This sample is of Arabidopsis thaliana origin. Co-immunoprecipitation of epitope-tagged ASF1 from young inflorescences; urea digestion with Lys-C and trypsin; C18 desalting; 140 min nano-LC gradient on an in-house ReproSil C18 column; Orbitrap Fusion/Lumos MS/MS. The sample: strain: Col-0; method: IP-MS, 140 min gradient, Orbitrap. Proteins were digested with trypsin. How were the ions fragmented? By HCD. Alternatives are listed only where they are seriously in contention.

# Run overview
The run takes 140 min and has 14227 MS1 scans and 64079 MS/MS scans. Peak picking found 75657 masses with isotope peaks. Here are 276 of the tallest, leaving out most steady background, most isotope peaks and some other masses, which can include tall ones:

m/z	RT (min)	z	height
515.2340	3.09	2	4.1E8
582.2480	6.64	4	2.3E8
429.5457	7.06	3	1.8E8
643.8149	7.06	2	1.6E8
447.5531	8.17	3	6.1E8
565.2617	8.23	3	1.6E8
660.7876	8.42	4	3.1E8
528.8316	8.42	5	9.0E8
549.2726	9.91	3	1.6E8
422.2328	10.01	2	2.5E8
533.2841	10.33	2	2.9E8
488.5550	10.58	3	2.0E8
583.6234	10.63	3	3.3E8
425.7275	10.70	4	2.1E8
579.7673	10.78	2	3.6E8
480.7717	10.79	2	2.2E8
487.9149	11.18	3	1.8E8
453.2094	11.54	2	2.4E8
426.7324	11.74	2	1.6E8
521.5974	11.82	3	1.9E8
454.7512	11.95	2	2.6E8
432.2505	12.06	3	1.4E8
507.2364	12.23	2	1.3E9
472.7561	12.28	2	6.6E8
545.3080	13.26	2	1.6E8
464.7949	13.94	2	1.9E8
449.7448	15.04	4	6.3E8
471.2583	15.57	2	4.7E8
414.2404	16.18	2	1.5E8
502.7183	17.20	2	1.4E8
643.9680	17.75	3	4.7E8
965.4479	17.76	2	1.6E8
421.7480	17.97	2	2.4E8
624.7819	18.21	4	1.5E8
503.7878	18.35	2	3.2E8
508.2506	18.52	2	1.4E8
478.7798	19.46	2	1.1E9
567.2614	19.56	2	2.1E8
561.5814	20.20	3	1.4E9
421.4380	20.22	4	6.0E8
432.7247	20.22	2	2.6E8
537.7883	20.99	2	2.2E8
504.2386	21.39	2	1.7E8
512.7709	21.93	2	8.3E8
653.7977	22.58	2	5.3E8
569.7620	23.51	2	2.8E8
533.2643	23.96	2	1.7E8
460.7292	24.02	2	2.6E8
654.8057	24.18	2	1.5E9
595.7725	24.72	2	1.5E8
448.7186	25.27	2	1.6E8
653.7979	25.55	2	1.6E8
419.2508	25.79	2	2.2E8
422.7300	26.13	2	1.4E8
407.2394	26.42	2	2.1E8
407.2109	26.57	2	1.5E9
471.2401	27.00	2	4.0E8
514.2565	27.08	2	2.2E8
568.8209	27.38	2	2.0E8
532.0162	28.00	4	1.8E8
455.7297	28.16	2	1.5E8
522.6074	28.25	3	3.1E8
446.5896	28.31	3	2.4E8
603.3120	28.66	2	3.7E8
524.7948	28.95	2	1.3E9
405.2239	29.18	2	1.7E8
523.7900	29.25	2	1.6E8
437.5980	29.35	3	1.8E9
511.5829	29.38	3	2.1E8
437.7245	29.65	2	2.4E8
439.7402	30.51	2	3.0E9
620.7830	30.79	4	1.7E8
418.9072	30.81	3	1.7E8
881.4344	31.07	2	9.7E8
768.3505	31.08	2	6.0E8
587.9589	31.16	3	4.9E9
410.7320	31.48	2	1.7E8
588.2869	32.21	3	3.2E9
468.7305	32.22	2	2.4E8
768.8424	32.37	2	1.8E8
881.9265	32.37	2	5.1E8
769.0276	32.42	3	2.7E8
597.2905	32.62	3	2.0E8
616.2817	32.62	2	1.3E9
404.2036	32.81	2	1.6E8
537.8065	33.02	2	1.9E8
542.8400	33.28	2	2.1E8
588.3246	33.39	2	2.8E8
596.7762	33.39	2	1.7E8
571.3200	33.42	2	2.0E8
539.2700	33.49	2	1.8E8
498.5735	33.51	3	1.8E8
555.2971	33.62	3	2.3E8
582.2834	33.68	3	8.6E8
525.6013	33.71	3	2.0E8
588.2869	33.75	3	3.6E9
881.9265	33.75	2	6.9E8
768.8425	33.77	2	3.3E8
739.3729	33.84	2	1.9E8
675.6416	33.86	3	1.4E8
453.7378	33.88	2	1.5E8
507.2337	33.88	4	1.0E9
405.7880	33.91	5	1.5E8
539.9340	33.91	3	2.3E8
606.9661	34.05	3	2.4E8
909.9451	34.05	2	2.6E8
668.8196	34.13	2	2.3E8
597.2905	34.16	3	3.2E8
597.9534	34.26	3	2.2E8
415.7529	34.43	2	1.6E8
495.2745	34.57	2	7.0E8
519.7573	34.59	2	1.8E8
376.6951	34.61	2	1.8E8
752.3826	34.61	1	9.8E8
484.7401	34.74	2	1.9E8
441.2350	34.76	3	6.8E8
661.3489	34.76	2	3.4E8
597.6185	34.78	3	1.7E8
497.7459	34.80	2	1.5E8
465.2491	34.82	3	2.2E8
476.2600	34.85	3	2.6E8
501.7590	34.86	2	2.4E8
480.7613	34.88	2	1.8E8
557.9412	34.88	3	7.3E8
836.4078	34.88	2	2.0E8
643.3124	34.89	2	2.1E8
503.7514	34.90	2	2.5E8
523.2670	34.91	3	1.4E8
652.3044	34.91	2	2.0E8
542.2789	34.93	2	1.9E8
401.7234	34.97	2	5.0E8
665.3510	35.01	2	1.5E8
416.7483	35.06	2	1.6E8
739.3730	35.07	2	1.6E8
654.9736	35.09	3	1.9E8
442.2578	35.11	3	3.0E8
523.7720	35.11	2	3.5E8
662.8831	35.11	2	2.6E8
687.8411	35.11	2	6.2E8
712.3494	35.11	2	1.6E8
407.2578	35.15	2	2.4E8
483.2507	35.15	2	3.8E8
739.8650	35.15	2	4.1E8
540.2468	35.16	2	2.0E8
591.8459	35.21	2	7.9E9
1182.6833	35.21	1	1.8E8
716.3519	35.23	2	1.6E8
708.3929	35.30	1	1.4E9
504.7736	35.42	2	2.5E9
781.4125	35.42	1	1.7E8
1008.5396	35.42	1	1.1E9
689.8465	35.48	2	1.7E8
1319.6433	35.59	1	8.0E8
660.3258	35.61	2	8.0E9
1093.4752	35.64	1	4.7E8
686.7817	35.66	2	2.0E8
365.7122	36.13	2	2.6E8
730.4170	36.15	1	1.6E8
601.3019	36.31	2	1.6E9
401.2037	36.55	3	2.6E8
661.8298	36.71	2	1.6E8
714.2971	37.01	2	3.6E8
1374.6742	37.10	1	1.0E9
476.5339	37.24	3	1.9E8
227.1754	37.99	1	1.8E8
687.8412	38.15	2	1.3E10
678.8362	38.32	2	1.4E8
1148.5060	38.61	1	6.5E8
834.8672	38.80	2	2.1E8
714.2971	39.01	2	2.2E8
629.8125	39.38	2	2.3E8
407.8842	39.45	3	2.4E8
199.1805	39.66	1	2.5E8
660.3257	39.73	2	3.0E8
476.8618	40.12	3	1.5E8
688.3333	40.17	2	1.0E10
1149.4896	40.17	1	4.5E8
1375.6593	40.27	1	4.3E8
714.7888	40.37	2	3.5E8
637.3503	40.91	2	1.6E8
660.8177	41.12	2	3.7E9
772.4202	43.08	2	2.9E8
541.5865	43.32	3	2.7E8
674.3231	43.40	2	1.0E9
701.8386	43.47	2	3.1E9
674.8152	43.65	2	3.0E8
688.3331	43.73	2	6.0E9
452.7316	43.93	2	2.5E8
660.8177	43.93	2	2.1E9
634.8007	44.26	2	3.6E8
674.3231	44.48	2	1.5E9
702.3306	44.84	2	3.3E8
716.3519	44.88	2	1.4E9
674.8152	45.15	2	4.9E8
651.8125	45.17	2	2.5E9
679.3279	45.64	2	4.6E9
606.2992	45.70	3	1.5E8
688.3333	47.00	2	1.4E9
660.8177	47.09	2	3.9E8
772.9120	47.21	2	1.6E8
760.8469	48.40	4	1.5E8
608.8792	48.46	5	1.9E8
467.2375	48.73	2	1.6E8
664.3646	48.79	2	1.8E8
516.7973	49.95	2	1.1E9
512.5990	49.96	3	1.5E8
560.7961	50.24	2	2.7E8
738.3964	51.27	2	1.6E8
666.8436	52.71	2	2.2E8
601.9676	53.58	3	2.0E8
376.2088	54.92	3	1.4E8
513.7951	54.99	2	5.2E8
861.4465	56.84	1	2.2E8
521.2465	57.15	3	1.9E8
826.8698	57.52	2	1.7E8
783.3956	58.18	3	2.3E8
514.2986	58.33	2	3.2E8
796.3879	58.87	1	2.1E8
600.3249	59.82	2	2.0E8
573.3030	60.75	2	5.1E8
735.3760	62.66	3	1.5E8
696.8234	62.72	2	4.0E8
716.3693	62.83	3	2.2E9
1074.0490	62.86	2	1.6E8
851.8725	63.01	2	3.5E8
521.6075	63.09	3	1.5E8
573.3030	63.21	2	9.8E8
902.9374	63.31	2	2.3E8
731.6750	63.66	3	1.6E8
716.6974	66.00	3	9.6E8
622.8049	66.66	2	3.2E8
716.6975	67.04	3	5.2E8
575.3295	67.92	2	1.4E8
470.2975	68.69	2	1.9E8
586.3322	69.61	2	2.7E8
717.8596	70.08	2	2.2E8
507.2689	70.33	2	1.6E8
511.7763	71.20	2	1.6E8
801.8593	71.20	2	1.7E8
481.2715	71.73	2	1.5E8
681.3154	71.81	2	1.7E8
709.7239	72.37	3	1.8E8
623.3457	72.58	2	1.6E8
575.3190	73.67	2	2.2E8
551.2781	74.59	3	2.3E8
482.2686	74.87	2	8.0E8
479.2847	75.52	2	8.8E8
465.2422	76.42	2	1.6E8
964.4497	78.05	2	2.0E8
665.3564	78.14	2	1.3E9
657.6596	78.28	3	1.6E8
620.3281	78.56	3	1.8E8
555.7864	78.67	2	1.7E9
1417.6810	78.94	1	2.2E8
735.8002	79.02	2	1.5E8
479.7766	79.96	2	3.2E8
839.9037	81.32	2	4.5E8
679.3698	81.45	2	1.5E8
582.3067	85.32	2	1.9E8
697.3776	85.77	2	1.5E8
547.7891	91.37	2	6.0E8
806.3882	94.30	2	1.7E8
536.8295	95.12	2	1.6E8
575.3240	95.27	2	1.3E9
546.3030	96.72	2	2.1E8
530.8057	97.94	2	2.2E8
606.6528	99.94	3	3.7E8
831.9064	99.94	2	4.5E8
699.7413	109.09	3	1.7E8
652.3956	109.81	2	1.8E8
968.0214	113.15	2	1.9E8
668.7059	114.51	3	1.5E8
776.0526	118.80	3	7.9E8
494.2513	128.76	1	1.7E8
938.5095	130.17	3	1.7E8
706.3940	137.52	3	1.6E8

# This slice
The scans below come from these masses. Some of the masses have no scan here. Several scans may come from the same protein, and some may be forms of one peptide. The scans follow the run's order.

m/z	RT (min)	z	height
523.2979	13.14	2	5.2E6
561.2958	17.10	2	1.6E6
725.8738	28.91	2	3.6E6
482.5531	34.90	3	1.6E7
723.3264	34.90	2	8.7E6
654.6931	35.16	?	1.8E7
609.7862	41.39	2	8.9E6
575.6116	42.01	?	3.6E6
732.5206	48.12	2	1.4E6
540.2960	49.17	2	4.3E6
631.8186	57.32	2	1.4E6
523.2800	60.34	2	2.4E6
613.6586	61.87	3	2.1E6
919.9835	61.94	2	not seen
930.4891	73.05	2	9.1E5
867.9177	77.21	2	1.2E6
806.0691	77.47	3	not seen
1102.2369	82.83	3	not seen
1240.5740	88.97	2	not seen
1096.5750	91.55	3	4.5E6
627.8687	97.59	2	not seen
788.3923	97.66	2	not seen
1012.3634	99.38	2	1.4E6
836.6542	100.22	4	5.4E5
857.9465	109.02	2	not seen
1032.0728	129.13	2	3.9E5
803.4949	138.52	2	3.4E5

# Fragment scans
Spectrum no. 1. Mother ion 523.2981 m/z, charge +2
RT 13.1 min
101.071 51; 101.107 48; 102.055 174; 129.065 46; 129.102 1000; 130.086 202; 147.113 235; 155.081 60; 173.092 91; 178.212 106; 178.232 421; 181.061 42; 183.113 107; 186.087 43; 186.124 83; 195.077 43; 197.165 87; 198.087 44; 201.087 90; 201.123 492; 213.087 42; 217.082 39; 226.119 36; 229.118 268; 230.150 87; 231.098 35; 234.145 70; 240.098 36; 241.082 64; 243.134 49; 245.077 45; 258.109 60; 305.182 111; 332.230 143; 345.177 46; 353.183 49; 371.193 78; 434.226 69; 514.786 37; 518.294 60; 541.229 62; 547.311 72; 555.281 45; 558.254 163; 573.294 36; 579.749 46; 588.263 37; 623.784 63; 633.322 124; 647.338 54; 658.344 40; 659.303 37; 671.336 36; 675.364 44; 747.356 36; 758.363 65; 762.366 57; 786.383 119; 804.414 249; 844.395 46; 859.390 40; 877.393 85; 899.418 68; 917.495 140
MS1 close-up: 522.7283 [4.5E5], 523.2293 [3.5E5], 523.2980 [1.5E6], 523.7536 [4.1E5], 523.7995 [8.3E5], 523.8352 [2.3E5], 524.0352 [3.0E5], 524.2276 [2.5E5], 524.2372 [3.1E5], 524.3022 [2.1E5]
Leading candidate: KIEQLEASK
Certainty: 0.99
What each peak is: y1 +K = 147.11, y2 +S = 234.15, y3 +A = 305.18, y4 +E = 434.23, y5 +L = 547.31, y6 +Q = 675.36, y7 +E = 804.41, y8 +I = 917.50, y1-H2O = 129.10, y1-NH3 = 130.09, y6-NH3 = 658.34, a1 = 101.11, parent-NH3++ = 514.79, imm Q = 101.07, imm E = 102.06

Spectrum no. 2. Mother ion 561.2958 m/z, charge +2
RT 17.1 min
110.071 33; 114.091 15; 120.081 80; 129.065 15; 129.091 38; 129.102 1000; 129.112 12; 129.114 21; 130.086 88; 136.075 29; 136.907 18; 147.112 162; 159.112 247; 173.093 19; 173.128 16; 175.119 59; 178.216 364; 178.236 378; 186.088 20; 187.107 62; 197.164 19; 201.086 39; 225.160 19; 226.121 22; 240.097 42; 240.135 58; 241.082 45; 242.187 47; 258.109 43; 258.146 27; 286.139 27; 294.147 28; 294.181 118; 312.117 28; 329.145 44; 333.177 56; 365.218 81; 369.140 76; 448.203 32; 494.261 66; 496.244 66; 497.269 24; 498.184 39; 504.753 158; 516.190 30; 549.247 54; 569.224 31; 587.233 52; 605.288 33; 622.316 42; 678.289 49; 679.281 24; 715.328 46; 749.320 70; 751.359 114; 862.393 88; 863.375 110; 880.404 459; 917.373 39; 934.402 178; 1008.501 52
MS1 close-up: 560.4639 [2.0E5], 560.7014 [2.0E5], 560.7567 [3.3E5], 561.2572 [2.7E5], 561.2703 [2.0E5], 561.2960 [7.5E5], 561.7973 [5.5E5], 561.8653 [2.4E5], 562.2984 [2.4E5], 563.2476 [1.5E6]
Leading candidate: LKEEQEAFK
Certainty: 0.99
What each peak is: y1 +K = 147.11, y2 +F = 294.18, y3 +A = 365.22, y4 +E = 494.26, y5 +Q = 622.32, y6 +E = 751.36, y7 +E = 880.40, y8 +K = 1008.50, y8++ = 504.75, b2 +LK = 242.19, y1-H2O = 129.10, y1-NH3 = 130.09, y5-NH3 = 605.29, y7-H2O = 862.39, y7-NH3 = 863.38, y8-NH3++ = 496.24, b2-NH3 = 225.16, QEA internal = 329.15, EEQE internal = 516.19, imm F = 120.08

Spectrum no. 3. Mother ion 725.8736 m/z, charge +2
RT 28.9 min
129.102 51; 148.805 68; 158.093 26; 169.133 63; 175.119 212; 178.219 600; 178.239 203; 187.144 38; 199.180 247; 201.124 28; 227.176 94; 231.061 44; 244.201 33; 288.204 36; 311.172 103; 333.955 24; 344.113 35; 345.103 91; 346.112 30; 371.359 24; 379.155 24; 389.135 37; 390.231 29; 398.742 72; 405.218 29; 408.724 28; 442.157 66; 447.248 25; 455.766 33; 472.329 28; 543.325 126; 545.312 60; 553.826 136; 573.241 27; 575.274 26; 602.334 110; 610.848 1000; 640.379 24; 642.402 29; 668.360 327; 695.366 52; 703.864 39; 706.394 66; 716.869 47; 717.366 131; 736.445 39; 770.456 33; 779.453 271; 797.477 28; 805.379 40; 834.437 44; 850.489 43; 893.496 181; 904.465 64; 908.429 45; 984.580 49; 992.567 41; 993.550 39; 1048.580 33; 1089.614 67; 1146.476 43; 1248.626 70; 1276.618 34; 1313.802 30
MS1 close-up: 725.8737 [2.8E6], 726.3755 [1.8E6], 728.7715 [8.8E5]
Leading candidate: DDNPVNPRPGTLR
Certainty: 0.99
What each peak is: y1 +R = 175.12, y2 +L = 288.20, y5 +PGT = 543.33, y7++ +PR = 398.74, y8++ +N = 455.77, y10++ +PV = 553.83, y11++ +N = 610.85, y12++ +D = 668.36, b2 +DD = 231.06, b3 +N = 345.10, b4 +P = 442.16, b8 = 908.43, b12 = 1276.62, y1-NH3 = 158.09, y7-NH3 = 779.45, y7-NH3++ = 390.23, y8-NH3 = 893.50, y8-NH3++ = 447.25, y9-NH3 = 992.57, y10-NH3 = 1089.61, y10-NH3++ = 545.31, y11-NH3++ = 602.33, a12 = 1248.63, parent-H2O++ = 716.87, parent-NH3++ = 717.37, NPV internal = 311.17

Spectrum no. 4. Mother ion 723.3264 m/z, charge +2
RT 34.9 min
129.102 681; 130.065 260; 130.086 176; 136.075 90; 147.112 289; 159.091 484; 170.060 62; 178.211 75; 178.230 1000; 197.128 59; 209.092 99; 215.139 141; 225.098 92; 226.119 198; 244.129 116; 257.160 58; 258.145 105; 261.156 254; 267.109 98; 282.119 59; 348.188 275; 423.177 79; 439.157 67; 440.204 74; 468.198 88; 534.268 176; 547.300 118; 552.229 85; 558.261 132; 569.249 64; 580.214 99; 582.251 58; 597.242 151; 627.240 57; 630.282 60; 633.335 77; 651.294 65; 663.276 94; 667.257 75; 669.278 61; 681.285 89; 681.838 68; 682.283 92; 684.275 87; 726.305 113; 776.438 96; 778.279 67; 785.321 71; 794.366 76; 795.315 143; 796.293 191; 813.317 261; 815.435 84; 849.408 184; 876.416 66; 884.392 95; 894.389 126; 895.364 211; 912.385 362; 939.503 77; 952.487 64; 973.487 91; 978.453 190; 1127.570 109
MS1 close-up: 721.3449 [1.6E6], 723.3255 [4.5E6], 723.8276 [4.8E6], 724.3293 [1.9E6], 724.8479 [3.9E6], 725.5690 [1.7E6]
Leading candidate: WGSHESEVWSNK
Certainty: 0.99
What each peak is: y1 +K = 147.11, y2 +N = 261.16, y3 +S = 348.19, y4 +W = 534.27, y5 +V = 633.34, y7 +SE = 849.41, y8 +E = 978.45, y9++ +H = 558.26, y11++ +GS = 630.28, b4 = 468.20, b5 +E = 597.24, b6 +S = 684.28, b7 +E = 813.32, b8 +V = 912.39, y1-H2O = 129.10, y1-NH3 = 130.09, y2-NH3 = 244.13, a4 = 440.20, a5 = 569.25, a7 = 785.32, a8 = 884.39, GSH internal = 282.12, imm W = 159.09

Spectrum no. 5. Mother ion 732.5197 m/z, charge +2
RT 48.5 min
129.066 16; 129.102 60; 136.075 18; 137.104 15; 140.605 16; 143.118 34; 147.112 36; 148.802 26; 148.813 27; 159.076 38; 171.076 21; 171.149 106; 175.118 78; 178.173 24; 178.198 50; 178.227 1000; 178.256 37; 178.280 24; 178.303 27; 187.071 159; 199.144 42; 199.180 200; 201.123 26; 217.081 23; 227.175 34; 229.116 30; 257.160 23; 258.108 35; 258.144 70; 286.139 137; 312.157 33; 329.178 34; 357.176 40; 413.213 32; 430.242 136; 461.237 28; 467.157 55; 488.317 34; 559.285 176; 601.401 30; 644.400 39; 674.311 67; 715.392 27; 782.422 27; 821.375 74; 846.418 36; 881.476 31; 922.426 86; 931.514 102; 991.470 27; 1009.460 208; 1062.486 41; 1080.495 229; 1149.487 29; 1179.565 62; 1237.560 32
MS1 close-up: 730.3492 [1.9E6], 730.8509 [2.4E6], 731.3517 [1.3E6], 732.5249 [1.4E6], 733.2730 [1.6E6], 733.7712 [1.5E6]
Leading candidate: no reliable match

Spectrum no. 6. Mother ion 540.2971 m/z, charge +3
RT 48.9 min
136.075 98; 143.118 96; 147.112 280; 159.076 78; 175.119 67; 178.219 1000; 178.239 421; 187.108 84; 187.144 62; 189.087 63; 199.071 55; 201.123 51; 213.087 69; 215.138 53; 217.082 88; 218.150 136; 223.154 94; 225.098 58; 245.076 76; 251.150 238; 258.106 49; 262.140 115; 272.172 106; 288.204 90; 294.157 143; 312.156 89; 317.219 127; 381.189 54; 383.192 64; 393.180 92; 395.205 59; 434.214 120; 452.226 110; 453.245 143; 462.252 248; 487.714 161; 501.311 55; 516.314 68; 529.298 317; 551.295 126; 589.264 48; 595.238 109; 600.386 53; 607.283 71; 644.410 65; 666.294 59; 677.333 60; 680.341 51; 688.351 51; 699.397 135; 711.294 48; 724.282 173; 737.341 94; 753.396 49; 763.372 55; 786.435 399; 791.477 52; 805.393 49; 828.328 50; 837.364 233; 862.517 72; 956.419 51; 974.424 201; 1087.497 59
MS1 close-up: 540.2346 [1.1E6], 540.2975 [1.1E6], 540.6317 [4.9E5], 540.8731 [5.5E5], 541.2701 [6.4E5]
Against scan 2, this peptide measures about 497.29 Da heavier. Moved by the same mass, divided by the ion's charge: that scan's y1 to 644.41 (y5 here), y2 to 791.48 (y6 here), y3 to 862.52 (y7 here), y8++ to 753.40 (y12++ here).
Leading candidate: LKEEQEAFKVELR
Certainty: 0.90
What each peak is: y1 +R = 175.12, y2 +L = 288.20, y4 +VE = 516.31, y5 +K = 644.41, y6 +F = 791.48, y7 +A = 862.52, y12++ = 753.40
Further peaks fit a co-eluting peptide: ASEDELHLESDMDK, 3+, precursor 540.24. Ions: y1 = 147.11, b2 = 159.08, y2 = 262.14, y3 = 393.18, y5 = 595.24, y6 = 724.28, y7 = 837.36, y8 = 974.42

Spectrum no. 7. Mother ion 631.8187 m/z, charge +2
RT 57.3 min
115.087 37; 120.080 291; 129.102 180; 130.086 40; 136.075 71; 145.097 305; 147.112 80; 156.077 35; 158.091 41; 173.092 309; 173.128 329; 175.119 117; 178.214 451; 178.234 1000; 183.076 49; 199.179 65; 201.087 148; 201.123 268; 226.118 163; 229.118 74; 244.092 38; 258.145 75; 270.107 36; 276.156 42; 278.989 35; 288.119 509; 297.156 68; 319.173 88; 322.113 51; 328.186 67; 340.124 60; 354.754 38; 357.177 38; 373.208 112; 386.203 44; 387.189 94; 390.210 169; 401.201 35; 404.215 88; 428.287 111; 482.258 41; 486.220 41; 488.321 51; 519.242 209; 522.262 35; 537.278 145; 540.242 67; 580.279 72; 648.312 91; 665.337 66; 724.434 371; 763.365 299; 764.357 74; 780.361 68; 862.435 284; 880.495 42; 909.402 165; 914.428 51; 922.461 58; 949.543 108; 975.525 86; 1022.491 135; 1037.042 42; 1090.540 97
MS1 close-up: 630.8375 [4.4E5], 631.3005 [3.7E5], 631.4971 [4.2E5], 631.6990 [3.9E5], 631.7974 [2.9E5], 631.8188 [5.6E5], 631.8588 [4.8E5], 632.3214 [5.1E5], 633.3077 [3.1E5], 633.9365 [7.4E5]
Leading candidate: TADIVMIDQEK
Certainty: 0.70
Alternatives: TADIVMLDQEK (0.25)
The I/L forms fit the peaks equally well.
What each peak is (top candidate): y1 +K = 147.11, y2 +E = 276.16, y3 +Q = 404.22, y4 +D = 519.24, y6 +MI = 763.37, y7 +V = 862.44, y8 +I = 975.53, y9 +D = 1090.54, b2 +TA = 173.09, b3 +D = 288.12, b4 +I = 401.20, y1-H2O = 129.10, y1-NH3 = 130.09, y2-H2O = 258.15, y3-H2O = 386.20, y3-NH3 = 387.19, b3-H2O = 270.11, b5-H2O = 482.26, a2 = 145.10, a4 = 373.21, DIV internal = 328.19, IDQ internal = 357.18, IDQE internal = 486.22

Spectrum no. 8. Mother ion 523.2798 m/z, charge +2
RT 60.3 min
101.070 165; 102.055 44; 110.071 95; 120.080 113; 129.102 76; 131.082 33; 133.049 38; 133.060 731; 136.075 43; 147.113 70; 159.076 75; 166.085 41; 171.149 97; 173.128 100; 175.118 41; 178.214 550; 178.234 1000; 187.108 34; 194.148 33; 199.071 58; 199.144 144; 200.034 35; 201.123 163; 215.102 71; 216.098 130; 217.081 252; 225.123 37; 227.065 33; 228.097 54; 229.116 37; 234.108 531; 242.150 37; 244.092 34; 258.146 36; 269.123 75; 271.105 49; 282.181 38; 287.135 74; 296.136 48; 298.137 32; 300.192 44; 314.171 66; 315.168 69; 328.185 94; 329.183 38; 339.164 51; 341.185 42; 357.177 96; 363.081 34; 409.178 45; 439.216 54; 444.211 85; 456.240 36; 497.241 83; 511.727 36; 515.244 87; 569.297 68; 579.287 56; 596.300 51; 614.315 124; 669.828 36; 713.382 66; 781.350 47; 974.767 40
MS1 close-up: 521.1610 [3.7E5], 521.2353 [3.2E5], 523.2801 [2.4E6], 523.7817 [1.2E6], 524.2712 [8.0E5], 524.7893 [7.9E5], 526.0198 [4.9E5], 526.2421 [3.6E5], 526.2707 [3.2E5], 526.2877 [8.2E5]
Leading candidate: VSAAADVIDGK
Certainty: 0.40
Alternatives: another sequence or form (0.60)
What each peak is: y1 +K = 147.11, b2 +VS = 187.11, b3 +A = 258.15, b4 +A = 329.18, b6 +AD = 515.24, b7 +V = 614.32, y1-H2O = 129.10, b6-H2O = 497.24, b7-H2O = 596.30

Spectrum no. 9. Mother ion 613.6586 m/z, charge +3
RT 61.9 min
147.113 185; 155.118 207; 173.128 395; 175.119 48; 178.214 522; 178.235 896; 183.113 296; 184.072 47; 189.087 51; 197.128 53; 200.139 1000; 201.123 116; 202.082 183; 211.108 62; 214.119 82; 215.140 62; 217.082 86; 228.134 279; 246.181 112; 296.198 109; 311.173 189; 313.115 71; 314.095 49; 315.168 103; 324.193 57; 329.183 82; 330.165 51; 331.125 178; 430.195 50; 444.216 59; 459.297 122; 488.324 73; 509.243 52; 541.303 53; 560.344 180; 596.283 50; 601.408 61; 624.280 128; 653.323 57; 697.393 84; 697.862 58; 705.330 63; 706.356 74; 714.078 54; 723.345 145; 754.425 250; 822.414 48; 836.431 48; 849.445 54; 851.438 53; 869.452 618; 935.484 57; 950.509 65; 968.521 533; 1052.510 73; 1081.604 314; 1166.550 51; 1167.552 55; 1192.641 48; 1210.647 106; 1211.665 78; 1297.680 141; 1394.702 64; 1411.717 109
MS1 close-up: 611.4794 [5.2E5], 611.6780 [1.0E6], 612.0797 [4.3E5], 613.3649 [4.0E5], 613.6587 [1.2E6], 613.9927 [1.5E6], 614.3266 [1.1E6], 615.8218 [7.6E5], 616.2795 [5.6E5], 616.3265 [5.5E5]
Leading candidate: NLTVNSELVDGHTGGVVK
Certainty: 0.99
What each peak is: y1 +K = 147.11, y2 +V = 246.18, y3++ +V = 173.13, y5 +GG = 459.30, y6 +T = 560.34, y7 +H = 697.39, y8 +G = 754.43, y9 +D = 869.45, y10 +V = 968.52, y11 +L = 1081.60, y11++ = 541.30, y12 +E = 1210.65, y13 +S = 1297.68, y14 +N = 1411.72, y14++ = 706.36, b2 +NL = 228.13, b3 +T = 329.18, y9-H2O = 851.44, y10-H2O = 950.51, y12-H2O = 1192.64, y14-NH3 = 1394.70, y14-NH3++ = 697.86, b2-NH3 = 211.11, b3-H2O = 311.17, a2 = 200.14, TV-H2O internal = 183.11, NS-H2O internal = 184.07, SE-CO internal = 189.09, LT-H2O internal = 197.13, TV internal = 201.12, NS internal = 202.08, VN internal = 214.12, LT internal = 215.14, SE internal = 217.08, NSE-H2O internal = 313.12, TVN internal = 315.17, SEL internal = 330.17, NSE internal = 331.13, VNSE internal = 430.20

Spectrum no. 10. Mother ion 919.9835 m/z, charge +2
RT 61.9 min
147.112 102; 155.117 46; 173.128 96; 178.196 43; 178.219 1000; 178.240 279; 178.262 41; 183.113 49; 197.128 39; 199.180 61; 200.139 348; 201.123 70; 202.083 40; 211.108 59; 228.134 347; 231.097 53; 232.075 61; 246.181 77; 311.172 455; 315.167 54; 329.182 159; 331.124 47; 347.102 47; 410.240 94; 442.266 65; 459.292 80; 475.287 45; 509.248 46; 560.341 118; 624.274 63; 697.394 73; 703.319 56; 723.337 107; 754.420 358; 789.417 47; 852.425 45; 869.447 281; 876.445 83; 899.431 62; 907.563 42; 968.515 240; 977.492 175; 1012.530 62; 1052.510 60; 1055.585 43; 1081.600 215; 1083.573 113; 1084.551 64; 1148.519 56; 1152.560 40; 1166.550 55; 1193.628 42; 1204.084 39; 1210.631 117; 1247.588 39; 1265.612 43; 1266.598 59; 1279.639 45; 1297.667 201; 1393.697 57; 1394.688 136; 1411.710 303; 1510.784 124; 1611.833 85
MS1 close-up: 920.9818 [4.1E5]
The same neutral mass as scan 9, at another charge and at about the same time. The peaks in common include that scan's y7, y8, y9, y10, y11, y12, y13 and y14.
Leading candidate: NLTVNSELVDGHTGGVVK
Certainty: 0.99
What each peak is: y1 +K = 147.11, y2 +V = 246.18, y5 +GGV = 459.29, y6 +T = 560.34, y7 +H = 697.39, y8 +G = 754.42, y9 +D = 869.45, y10 +V = 968.52, y11 +L = 1081.60, y12 +E = 1210.63, y13 +S = 1297.67, y14 +N = 1411.71, y15 +V = 1510.78, y16 +T = 1611.83, b2 +NL = 228.13, b3 +T = 329.18, y5-NH3 = 442.27, y9-NH3 = 852.43, y14-H2O = 1393.70, y14-NH3 = 1394.69, b2-NH3 = 211.11, b3-H2O = 311.17, b4-H2O = 410.24, a2 = 200.14, TV-CO internal = 173.13, TV-H2O internal = 183.11, TV internal = 201.12, NS internal = 202.08, TVN internal = 315.17, NSE internal = 331.12

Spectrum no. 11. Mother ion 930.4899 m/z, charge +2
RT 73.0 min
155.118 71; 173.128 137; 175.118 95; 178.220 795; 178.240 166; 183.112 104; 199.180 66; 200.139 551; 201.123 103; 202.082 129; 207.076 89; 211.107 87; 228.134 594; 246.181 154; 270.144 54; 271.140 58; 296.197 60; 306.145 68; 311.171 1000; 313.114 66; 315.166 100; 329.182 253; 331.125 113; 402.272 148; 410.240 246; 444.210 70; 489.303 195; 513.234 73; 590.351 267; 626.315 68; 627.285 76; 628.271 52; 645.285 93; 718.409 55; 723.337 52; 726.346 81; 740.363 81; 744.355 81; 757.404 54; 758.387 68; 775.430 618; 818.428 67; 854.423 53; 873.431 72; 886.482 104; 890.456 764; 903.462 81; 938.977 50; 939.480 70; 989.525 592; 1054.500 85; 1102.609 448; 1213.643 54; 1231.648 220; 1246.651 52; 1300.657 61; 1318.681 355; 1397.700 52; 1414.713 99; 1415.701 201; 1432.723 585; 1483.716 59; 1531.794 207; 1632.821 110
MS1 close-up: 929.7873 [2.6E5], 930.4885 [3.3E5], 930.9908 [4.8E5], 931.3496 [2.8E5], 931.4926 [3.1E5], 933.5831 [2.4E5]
Leading candidate: NLTVNSELVDGQTSGVVK
Certainty: 0.99
What each peak is: y2 +VK = 246.18, y4 +GV = 402.27, y5 +S = 489.30, y6 +T = 590.35, y7 +Q = 718.41, y8 +G = 775.43, y9 +D = 890.46, y10 +V = 989.53, y11 +L = 1102.61, y12 +E = 1231.65, y13 +S = 1318.68, y14 +N = 1432.72, y15 +V = 1531.79, b2 +NL = 228.13, b3 +T = 329.18, y9-NH3 = 873.43, y12-H2O = 1213.64, y14-H2O = 1414.71, y14-NH3 = 1415.70, y15-H2O++ = 757.40, b2-NH3 = 211.11, b3-H2O = 311.17, b4-H2O = 410.24, b7-H2O = 740.36, b8-NH3 = 854.42, a2 = 200.14, TV-CO internal = 173.13, TV-H2O internal = 183.11, TV internal = 201.12, NS internal = 202.08, NSE-H2O internal = 313.11, TVN internal = 315.17, NSE internal = 331.13, NSEL internal = 444.21

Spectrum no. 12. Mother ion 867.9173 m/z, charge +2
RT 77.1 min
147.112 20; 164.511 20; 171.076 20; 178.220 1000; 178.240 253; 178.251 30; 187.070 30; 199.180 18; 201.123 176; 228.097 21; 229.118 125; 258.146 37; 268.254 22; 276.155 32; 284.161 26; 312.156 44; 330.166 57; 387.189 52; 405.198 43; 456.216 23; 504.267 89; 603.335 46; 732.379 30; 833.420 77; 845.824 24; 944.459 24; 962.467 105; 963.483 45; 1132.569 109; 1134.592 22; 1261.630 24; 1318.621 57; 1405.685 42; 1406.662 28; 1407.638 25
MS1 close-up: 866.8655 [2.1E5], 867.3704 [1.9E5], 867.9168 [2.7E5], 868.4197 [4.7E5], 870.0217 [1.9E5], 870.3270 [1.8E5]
Leading candidate: DLTSGEGLETEVVEEK
Certainty: 0.99
What each peak is: y1 +K = 147.11, y2 +E = 276.16, y3 +E = 405.20, y4 +V = 504.27, y5 +V = 603.34, y6 +E = 732.38, y7 +T = 833.42, y8 +E = 962.47, y10 +GL = 1132.57, y11 +E = 1261.63, y12 +G = 1318.62, y13 +S = 1405.69, b2 +DL = 229.12, b3 +T = 330.17, y2-H2O = 258.15, y3-H2O = 387.19, y8-H2O = 944.46, b3-H2O = 312.16, a2 = 201.12, GE internal = 187.07

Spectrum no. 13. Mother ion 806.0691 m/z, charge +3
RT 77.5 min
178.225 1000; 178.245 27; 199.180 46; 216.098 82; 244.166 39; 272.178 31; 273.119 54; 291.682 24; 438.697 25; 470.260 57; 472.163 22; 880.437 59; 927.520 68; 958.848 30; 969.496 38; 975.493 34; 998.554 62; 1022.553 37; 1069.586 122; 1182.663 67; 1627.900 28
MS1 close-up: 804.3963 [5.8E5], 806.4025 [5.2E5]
Leading candidate: SQGISM(ox)EGDAELLAATEVKPEPK
Certainty: 0.90
What each peak is: y2 +PK = 244.17, y4 +PE = 470.26, y8 = 927.52, y9 +A = 998.55, y10 +A = 1069.59, y11 +L = 1182.66, b2 +SQ = 216.10, b3 +G = 273.12

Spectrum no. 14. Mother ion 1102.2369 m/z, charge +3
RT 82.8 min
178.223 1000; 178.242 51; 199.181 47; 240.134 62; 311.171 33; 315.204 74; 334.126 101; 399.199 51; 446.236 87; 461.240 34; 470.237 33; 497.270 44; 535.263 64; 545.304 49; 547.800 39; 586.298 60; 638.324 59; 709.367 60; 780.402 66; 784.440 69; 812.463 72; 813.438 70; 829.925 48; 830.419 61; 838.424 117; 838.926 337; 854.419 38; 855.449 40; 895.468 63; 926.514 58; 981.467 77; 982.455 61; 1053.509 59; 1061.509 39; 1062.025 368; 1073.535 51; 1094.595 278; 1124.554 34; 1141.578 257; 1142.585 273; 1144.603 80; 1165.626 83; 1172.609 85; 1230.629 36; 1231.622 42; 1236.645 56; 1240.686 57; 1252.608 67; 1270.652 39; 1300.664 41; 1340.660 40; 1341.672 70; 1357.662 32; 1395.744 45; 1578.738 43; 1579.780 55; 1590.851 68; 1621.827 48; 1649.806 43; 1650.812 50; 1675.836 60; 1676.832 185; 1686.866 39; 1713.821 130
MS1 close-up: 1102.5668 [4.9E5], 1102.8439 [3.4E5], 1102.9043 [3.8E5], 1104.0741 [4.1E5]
Leading candidate: RNVTDLIM(ox)NVGAGGGGGGAPVSAAAPAAAGGAAAAAPAK via the M+1 peak
Certainty: 0.90
What each peak is: y3 +PAK = 315.20, y10 = 784.44, y12 +AA = 926.51, y14 +PA = 1094.60, y14++ = 547.80, y15 +A = 1165.63, y16 +A = 1236.65, y20 = 1590.85, b5 = 586.30, b7 +LI = 812.46, b9 +M(ox)N = 1073.54, b10 +V = 1172.61, b12 +GA = 1300.66, b19 = 1713.82, b13-NH3 = 1340.66, b24-NH3++ = 1061.51, AAP internal = 240.13, AAAP internal = 311.17, PVSAAA internal = 497.27, b13-NH3 M+1 = 1341.67

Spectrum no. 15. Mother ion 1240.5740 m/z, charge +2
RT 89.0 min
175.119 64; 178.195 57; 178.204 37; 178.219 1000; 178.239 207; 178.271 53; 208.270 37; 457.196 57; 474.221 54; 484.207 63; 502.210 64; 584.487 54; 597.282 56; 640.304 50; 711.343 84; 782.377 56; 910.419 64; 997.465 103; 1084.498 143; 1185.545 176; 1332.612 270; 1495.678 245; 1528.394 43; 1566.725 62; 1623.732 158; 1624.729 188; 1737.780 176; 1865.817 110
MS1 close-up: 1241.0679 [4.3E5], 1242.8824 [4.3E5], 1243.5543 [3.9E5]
Leading candidate: SEGDLLQNGAYFTSSGAAASGSYAR
Certainty: 0.99
What each peak is: y1 +R = 175.12, y6 = 640.30, y7 +A = 711.34, y8 +A = 782.38, y11 +SGA = 997.47, y12 +S = 1084.50, y13 +T = 1185.55, y14 +F = 1332.61, y15 +Y = 1495.68, y16 +A = 1566.73, y17 +G = 1623.73, y18 +N = 1737.78, b5 = 502.21, b5-H2O = 484.21, b6-H2O = 597.28, a5 = 474.22, y17 M+1 = 1624.73

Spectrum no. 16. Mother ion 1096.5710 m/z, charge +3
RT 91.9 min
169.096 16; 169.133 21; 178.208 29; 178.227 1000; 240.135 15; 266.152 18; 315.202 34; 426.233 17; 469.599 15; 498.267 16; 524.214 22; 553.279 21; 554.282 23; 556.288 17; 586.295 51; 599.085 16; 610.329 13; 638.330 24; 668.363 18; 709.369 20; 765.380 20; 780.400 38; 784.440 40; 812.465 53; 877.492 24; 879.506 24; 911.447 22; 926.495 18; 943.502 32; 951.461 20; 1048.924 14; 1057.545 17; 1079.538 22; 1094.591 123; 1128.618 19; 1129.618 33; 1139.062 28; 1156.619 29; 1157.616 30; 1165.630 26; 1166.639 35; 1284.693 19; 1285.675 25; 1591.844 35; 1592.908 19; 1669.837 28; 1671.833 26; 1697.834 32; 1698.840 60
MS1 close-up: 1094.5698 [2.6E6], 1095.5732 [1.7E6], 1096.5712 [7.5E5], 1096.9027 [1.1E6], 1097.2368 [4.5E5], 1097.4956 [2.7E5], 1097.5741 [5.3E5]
Leading candidate: RNVTDLIMNVGAGGGGGGAPVSAAAPAAAGGAAAAAPAK
Certainty: 0.90
What each peak is: y3 +PAK = 315.20, y10 = 784.44, y12 +AA = 926.50, y14 +PA = 1094.59, y15 +A = 1165.63, b5 = 586.30, b7 +LI = 812.47, b8 +M = 943.50, b9 +N = 1057.55, b10 +V = 1156.62, b12 +GA = 1284.69, b19 = 1697.83, y16-NH3++ = 610.33, a10 = 1128.62, a19 = 1669.84, AAP internal = 240.14, PVSAA internal = 426.23, b10 M+1 = 1157.62, y15 M+1 = 1166.64, b19 M+1 = 1698.84

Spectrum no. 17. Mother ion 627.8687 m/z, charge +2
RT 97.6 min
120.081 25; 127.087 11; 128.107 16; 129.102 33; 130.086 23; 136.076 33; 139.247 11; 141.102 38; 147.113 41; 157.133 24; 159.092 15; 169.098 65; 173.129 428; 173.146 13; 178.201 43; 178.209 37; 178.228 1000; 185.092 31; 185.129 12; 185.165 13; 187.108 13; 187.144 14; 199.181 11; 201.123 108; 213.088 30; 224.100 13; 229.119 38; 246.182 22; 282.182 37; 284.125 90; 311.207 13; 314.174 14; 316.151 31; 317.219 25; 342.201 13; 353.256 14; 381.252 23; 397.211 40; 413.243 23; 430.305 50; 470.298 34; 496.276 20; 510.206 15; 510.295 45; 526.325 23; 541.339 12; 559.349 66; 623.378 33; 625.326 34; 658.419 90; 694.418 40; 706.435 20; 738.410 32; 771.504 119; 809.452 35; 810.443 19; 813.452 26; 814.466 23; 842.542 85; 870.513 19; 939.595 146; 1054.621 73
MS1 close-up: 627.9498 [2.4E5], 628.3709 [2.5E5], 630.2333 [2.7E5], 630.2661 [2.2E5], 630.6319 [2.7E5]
Leading candidate: SIDPALVELAVK
Certainty: 0.99
What each peak is: y1 +K = 147.11, y2 +V = 246.18, y3 +A = 317.22, y4 +L = 430.31, y5 +E = 559.35, y6 +V = 658.42, y7 +L = 771.50, y8 +A = 842.54, y9 +P = 939.60, y9++ = 470.30, y10 +D = 1054.62, b2 +SI = 201.12, b3 +D = 316.15, y1-H2O = 129.10, y1-NH3 = 130.09, y5-H2O = 541.34, a2 = 173.13, PAL internal = 282.18, DPA internal = 284.13, ELA internal = 314.17, PALV internal = 381.25, IDPA internal = 397.21, ALVE internal = 413.24, PALVE internal = 510.30, PALVEL internal = 623.38

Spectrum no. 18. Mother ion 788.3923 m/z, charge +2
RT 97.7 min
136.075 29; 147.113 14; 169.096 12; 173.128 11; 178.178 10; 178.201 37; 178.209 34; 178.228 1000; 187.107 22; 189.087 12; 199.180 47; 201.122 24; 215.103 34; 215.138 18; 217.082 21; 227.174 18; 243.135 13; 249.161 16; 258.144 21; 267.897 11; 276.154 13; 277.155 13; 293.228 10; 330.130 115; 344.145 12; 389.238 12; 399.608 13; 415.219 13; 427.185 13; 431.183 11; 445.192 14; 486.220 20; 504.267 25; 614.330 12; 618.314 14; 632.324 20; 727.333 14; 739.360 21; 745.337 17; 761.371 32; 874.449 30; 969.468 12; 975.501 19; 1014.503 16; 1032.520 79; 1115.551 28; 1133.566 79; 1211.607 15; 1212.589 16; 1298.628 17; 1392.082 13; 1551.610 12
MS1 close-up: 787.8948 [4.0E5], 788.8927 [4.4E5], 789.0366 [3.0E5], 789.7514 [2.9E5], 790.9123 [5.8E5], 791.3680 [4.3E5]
Leading candidate: VDDLTGTIEQDLEK
Certainty: 0.99
What each peak is: y1 +K = 147.11, y2 +E = 276.15, y3 +L = 389.24, y4 +D = 504.27, y5 +Q = 632.32, y6 +E = 761.37, y7 +I = 874.45, y8 +T = 975.50, y9 +G = 1032.52, y10 +T = 1133.57, b2 +VD = 215.10, b3 +D = 330.13, y2-H2O = 258.14, y9-H2O = 1014.50, y10-H2O = 1115.55, a2 = 187.11, DDL internal = 344.15, DDLT internal = 445.19, IEQD internal = 486.22

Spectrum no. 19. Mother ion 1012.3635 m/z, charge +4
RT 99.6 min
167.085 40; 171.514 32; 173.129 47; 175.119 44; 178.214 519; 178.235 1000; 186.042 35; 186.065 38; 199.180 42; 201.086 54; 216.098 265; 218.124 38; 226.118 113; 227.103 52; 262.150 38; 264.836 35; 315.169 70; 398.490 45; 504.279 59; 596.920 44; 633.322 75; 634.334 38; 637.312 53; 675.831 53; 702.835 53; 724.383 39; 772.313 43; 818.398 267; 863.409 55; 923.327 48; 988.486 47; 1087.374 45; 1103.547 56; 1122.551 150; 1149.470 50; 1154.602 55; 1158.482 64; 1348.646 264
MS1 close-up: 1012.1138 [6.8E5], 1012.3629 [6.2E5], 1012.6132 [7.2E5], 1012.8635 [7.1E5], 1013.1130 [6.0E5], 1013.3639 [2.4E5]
Leading candidate: no confident match

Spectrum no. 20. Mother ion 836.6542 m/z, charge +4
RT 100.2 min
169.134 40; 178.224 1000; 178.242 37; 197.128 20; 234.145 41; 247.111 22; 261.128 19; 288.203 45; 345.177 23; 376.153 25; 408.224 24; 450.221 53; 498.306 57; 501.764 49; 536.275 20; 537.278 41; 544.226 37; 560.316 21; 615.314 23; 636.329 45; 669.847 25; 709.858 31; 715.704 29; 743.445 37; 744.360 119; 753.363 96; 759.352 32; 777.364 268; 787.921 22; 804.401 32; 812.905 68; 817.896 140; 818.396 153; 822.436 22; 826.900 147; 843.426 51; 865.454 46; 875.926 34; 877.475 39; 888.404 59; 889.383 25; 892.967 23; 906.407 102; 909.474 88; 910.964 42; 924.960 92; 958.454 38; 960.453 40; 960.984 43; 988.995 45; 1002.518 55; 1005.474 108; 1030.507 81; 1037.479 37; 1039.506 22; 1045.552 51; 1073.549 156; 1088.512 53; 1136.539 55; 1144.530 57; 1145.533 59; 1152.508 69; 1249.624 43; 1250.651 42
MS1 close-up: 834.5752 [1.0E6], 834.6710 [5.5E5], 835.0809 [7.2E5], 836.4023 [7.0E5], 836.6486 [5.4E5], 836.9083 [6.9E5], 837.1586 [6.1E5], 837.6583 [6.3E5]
Leading candidate: unassigned

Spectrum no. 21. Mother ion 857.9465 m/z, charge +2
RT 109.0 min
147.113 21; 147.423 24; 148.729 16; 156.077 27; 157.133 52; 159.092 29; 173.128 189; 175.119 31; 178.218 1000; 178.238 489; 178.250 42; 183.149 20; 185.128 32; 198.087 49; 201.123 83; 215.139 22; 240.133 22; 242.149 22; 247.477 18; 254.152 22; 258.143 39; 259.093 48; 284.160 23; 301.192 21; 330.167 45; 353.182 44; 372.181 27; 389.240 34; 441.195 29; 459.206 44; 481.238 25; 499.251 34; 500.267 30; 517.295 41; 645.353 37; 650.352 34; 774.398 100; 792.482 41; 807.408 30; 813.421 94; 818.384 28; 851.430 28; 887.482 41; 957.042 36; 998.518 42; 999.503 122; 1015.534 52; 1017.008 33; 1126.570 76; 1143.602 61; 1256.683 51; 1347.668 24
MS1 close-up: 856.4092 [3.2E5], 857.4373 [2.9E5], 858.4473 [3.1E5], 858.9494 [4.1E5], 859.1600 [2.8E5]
Leading candidate: SIEELQQIEQQLEK
Certainty: 0.99
What each peak is: y1 +K = 147.11, y3 +LE = 389.24, y4 +Q = 517.30, y5 +Q = 645.35, y6 +E = 774.40, y7 +I = 887.48, y8 +Q = 1015.53, y9 +Q = 1143.60, y10 +L = 1256.68, b2 +SI = 201.12, b3 +E = 330.17, b4 +E = 459.21, y2-H2O = 258.14, y4-NH3 = 500.27, y8-NH3 = 998.52, y9-NH3 = 1126.57, b4-H2O = 441.20, a2 = 173.13, ELQQ internal = 499.25

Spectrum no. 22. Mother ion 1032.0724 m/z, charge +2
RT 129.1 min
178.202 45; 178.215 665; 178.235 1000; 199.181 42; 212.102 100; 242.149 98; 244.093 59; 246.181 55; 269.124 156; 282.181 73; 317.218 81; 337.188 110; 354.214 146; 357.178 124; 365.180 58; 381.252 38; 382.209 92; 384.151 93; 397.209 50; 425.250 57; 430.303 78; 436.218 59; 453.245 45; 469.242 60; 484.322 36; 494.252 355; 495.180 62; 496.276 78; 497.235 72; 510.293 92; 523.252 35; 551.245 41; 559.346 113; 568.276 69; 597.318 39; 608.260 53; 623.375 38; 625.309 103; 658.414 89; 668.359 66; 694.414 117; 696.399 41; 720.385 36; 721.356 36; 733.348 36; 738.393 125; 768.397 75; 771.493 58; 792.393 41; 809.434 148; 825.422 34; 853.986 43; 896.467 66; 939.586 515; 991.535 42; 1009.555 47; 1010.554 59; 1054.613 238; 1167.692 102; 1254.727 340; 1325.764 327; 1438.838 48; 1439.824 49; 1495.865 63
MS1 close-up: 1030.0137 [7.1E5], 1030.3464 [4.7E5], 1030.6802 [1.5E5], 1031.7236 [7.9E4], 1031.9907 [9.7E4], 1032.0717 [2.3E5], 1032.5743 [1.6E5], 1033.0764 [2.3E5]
Compared with scan 17, the neutral mass is about 808.41 Da heavier. Recurring here: that scan's y2, y3, y4, y5, y6, y7, y9 and y10.
Leading candidate: LQDPNGLASIDPALVELAVK
Certainty: 0.99
What each peak is: y2 +VK = 246.18, y3 +A = 317.22, y4 +L = 430.30, y5 +E = 559.35, y6 +V = 658.41, y7 +L = 771.49, y9 +PA = 939.59, y10 +D = 1054.61, y11 +I = 1167.69, y12 +S = 1254.73, y13 +A = 1325.76, y14 +L = 1438.84, y15 +G = 1495.87, y17++ +PN = 853.99, b2 +LQ = 242.15, b3 +D = 357.18, b5 +PN = 568.28, b4-H2O = 436.22, b5-NH3 = 551.25, b6-NH3 = 608.26, b7-NH3 = 721.36, b8-NH3 = 792.39, PNG internal = 269.12, PAL internal = 282.18, PALV internal = 381.25, PNGL internal = 382.21, DPNG internal = 384.15, IDPA internal = 397.21, PNGLA internal = 453.25, PALVE internal = 510.29, PALVEL internal = 623.38

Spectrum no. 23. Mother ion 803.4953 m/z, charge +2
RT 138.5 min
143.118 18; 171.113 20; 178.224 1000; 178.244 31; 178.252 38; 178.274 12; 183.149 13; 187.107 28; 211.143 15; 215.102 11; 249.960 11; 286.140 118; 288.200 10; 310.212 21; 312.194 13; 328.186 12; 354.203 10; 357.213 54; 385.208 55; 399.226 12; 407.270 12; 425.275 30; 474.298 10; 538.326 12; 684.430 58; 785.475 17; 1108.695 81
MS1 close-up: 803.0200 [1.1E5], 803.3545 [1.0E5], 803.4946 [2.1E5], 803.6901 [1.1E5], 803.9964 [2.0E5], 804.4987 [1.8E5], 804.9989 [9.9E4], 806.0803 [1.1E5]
Leading candidate: AVDVIPLLTPIVLDK
Certainty: 0.99
What each peak is: y4 = 474.30, y6 +PI = 684.43, y7 +T = 785.48, y10 +PLL = 1108.70, b2 +AV = 171.11, b3 +D = 286.14, b4 +V = 385.21, y3-H2O = 357.21, a2 = 143.12, VIP internal = 310.21, LTP internal = 312.19, DVI internal = 328.19, PLLT internal = 425.28, PIVLD internal = 538.33

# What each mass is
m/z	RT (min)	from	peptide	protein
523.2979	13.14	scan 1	KIEQLEASK	SOC1
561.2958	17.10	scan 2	LKEEQEAFK	DNAJ heat shock N-terminal domain-containing protein (Q0WVU7)
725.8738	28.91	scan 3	DDNPVNPRPGTLR	At1g04680
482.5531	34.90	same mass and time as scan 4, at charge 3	WGSHESEVWSNK	SOC1
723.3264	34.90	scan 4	WGSHESEVWSNK	SOC1
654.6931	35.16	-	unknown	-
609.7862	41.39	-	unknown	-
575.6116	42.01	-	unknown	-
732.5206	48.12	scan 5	unknown	-
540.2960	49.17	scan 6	LKEEQEAFKVELR	DNAJ heat shock N-terminal domain-containing protein (Q0WVU7)
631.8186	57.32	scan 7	TADIVMIDQEK (I or L uncertain)	CIP4
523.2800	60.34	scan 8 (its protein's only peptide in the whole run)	VSAAADVIDGK (only a guess)	At5g03000, if the peptide is right (rests on one peptide)
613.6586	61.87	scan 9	NLTVNSELVDGHTGGVVK	CIP4
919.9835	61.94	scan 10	NLTVNSELVDGHTGGVVK	CIP4
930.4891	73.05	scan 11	NLTVNSELVDGQTSGVVK	a variant or close relative of CIP4
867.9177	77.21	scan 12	DLTSGEGLETEVVEEK	CIP4
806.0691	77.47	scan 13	SQGISM(ox)EGDAELLAATEVKPEPK	DNAJ heat shock N-terminal domain-containing protein (Q0WVU7)
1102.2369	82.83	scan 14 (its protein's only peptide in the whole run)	RNVTDLIM(ox)NVGAGGGGGGAPVSAAAPAAAGGAAAAAPAK via the M+1 peak	RPP1B (rests on one peptide)
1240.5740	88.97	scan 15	SEGDLLQNGAYFTSSGAAASGSYAR	At1g04680
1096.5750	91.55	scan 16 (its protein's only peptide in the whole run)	RNVTDLIMNVGAGGGGGGAPVSAAAPAAAGGAAAAAPAK	RPP1B (rests on one peptide)
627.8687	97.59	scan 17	SIDPALVELAVK	hypothetical protein (A0A178ULJ7)
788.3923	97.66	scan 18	VDDLTGTIEQDLEK	CIP4
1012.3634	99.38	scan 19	unknown	-
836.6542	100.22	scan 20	unknown	-
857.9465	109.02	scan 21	SIEELQQIEQQLEK	SOC1
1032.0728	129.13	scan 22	LQDPNGLASIDPALVELAVK	hypothetical protein (A0A178ULJ7)
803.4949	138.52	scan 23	AVDVIPLLTPIVLDK	KAB1

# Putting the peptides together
- Scans 1, 4 and 21: 3 peptides of MADS-box protein SOC1 (SOC1, O64645). These scans cover residues 100-108, 120-133 and 171-182 of its 214 residues.
- Scans 2, 6 and 13: 3 peptides of DNAJ heat shock N-terminal domain-containing protein (At1g65280, Q0WVU7). These scans cover residues 371-383 and 394-416 of its 588 residues.
- Scans 3 and 15: 2 peptides of Probable pectate lyase 1 (At1g04680, Q940Q1). These scans cover residues 127-139 and 375-399 of its 431 residues.
- Scans 7, 9, 10, 11, 12 and 18: 5 peptides of COP1-interacting protein 4 (CIP4, Q9C5U5) or of its close relatives.
- Scans 17 and 22: 2 peptides of hypothetical protein (At5g18540, A0A178ULJ7). These scans cover residues 63-82 of its 168 residues.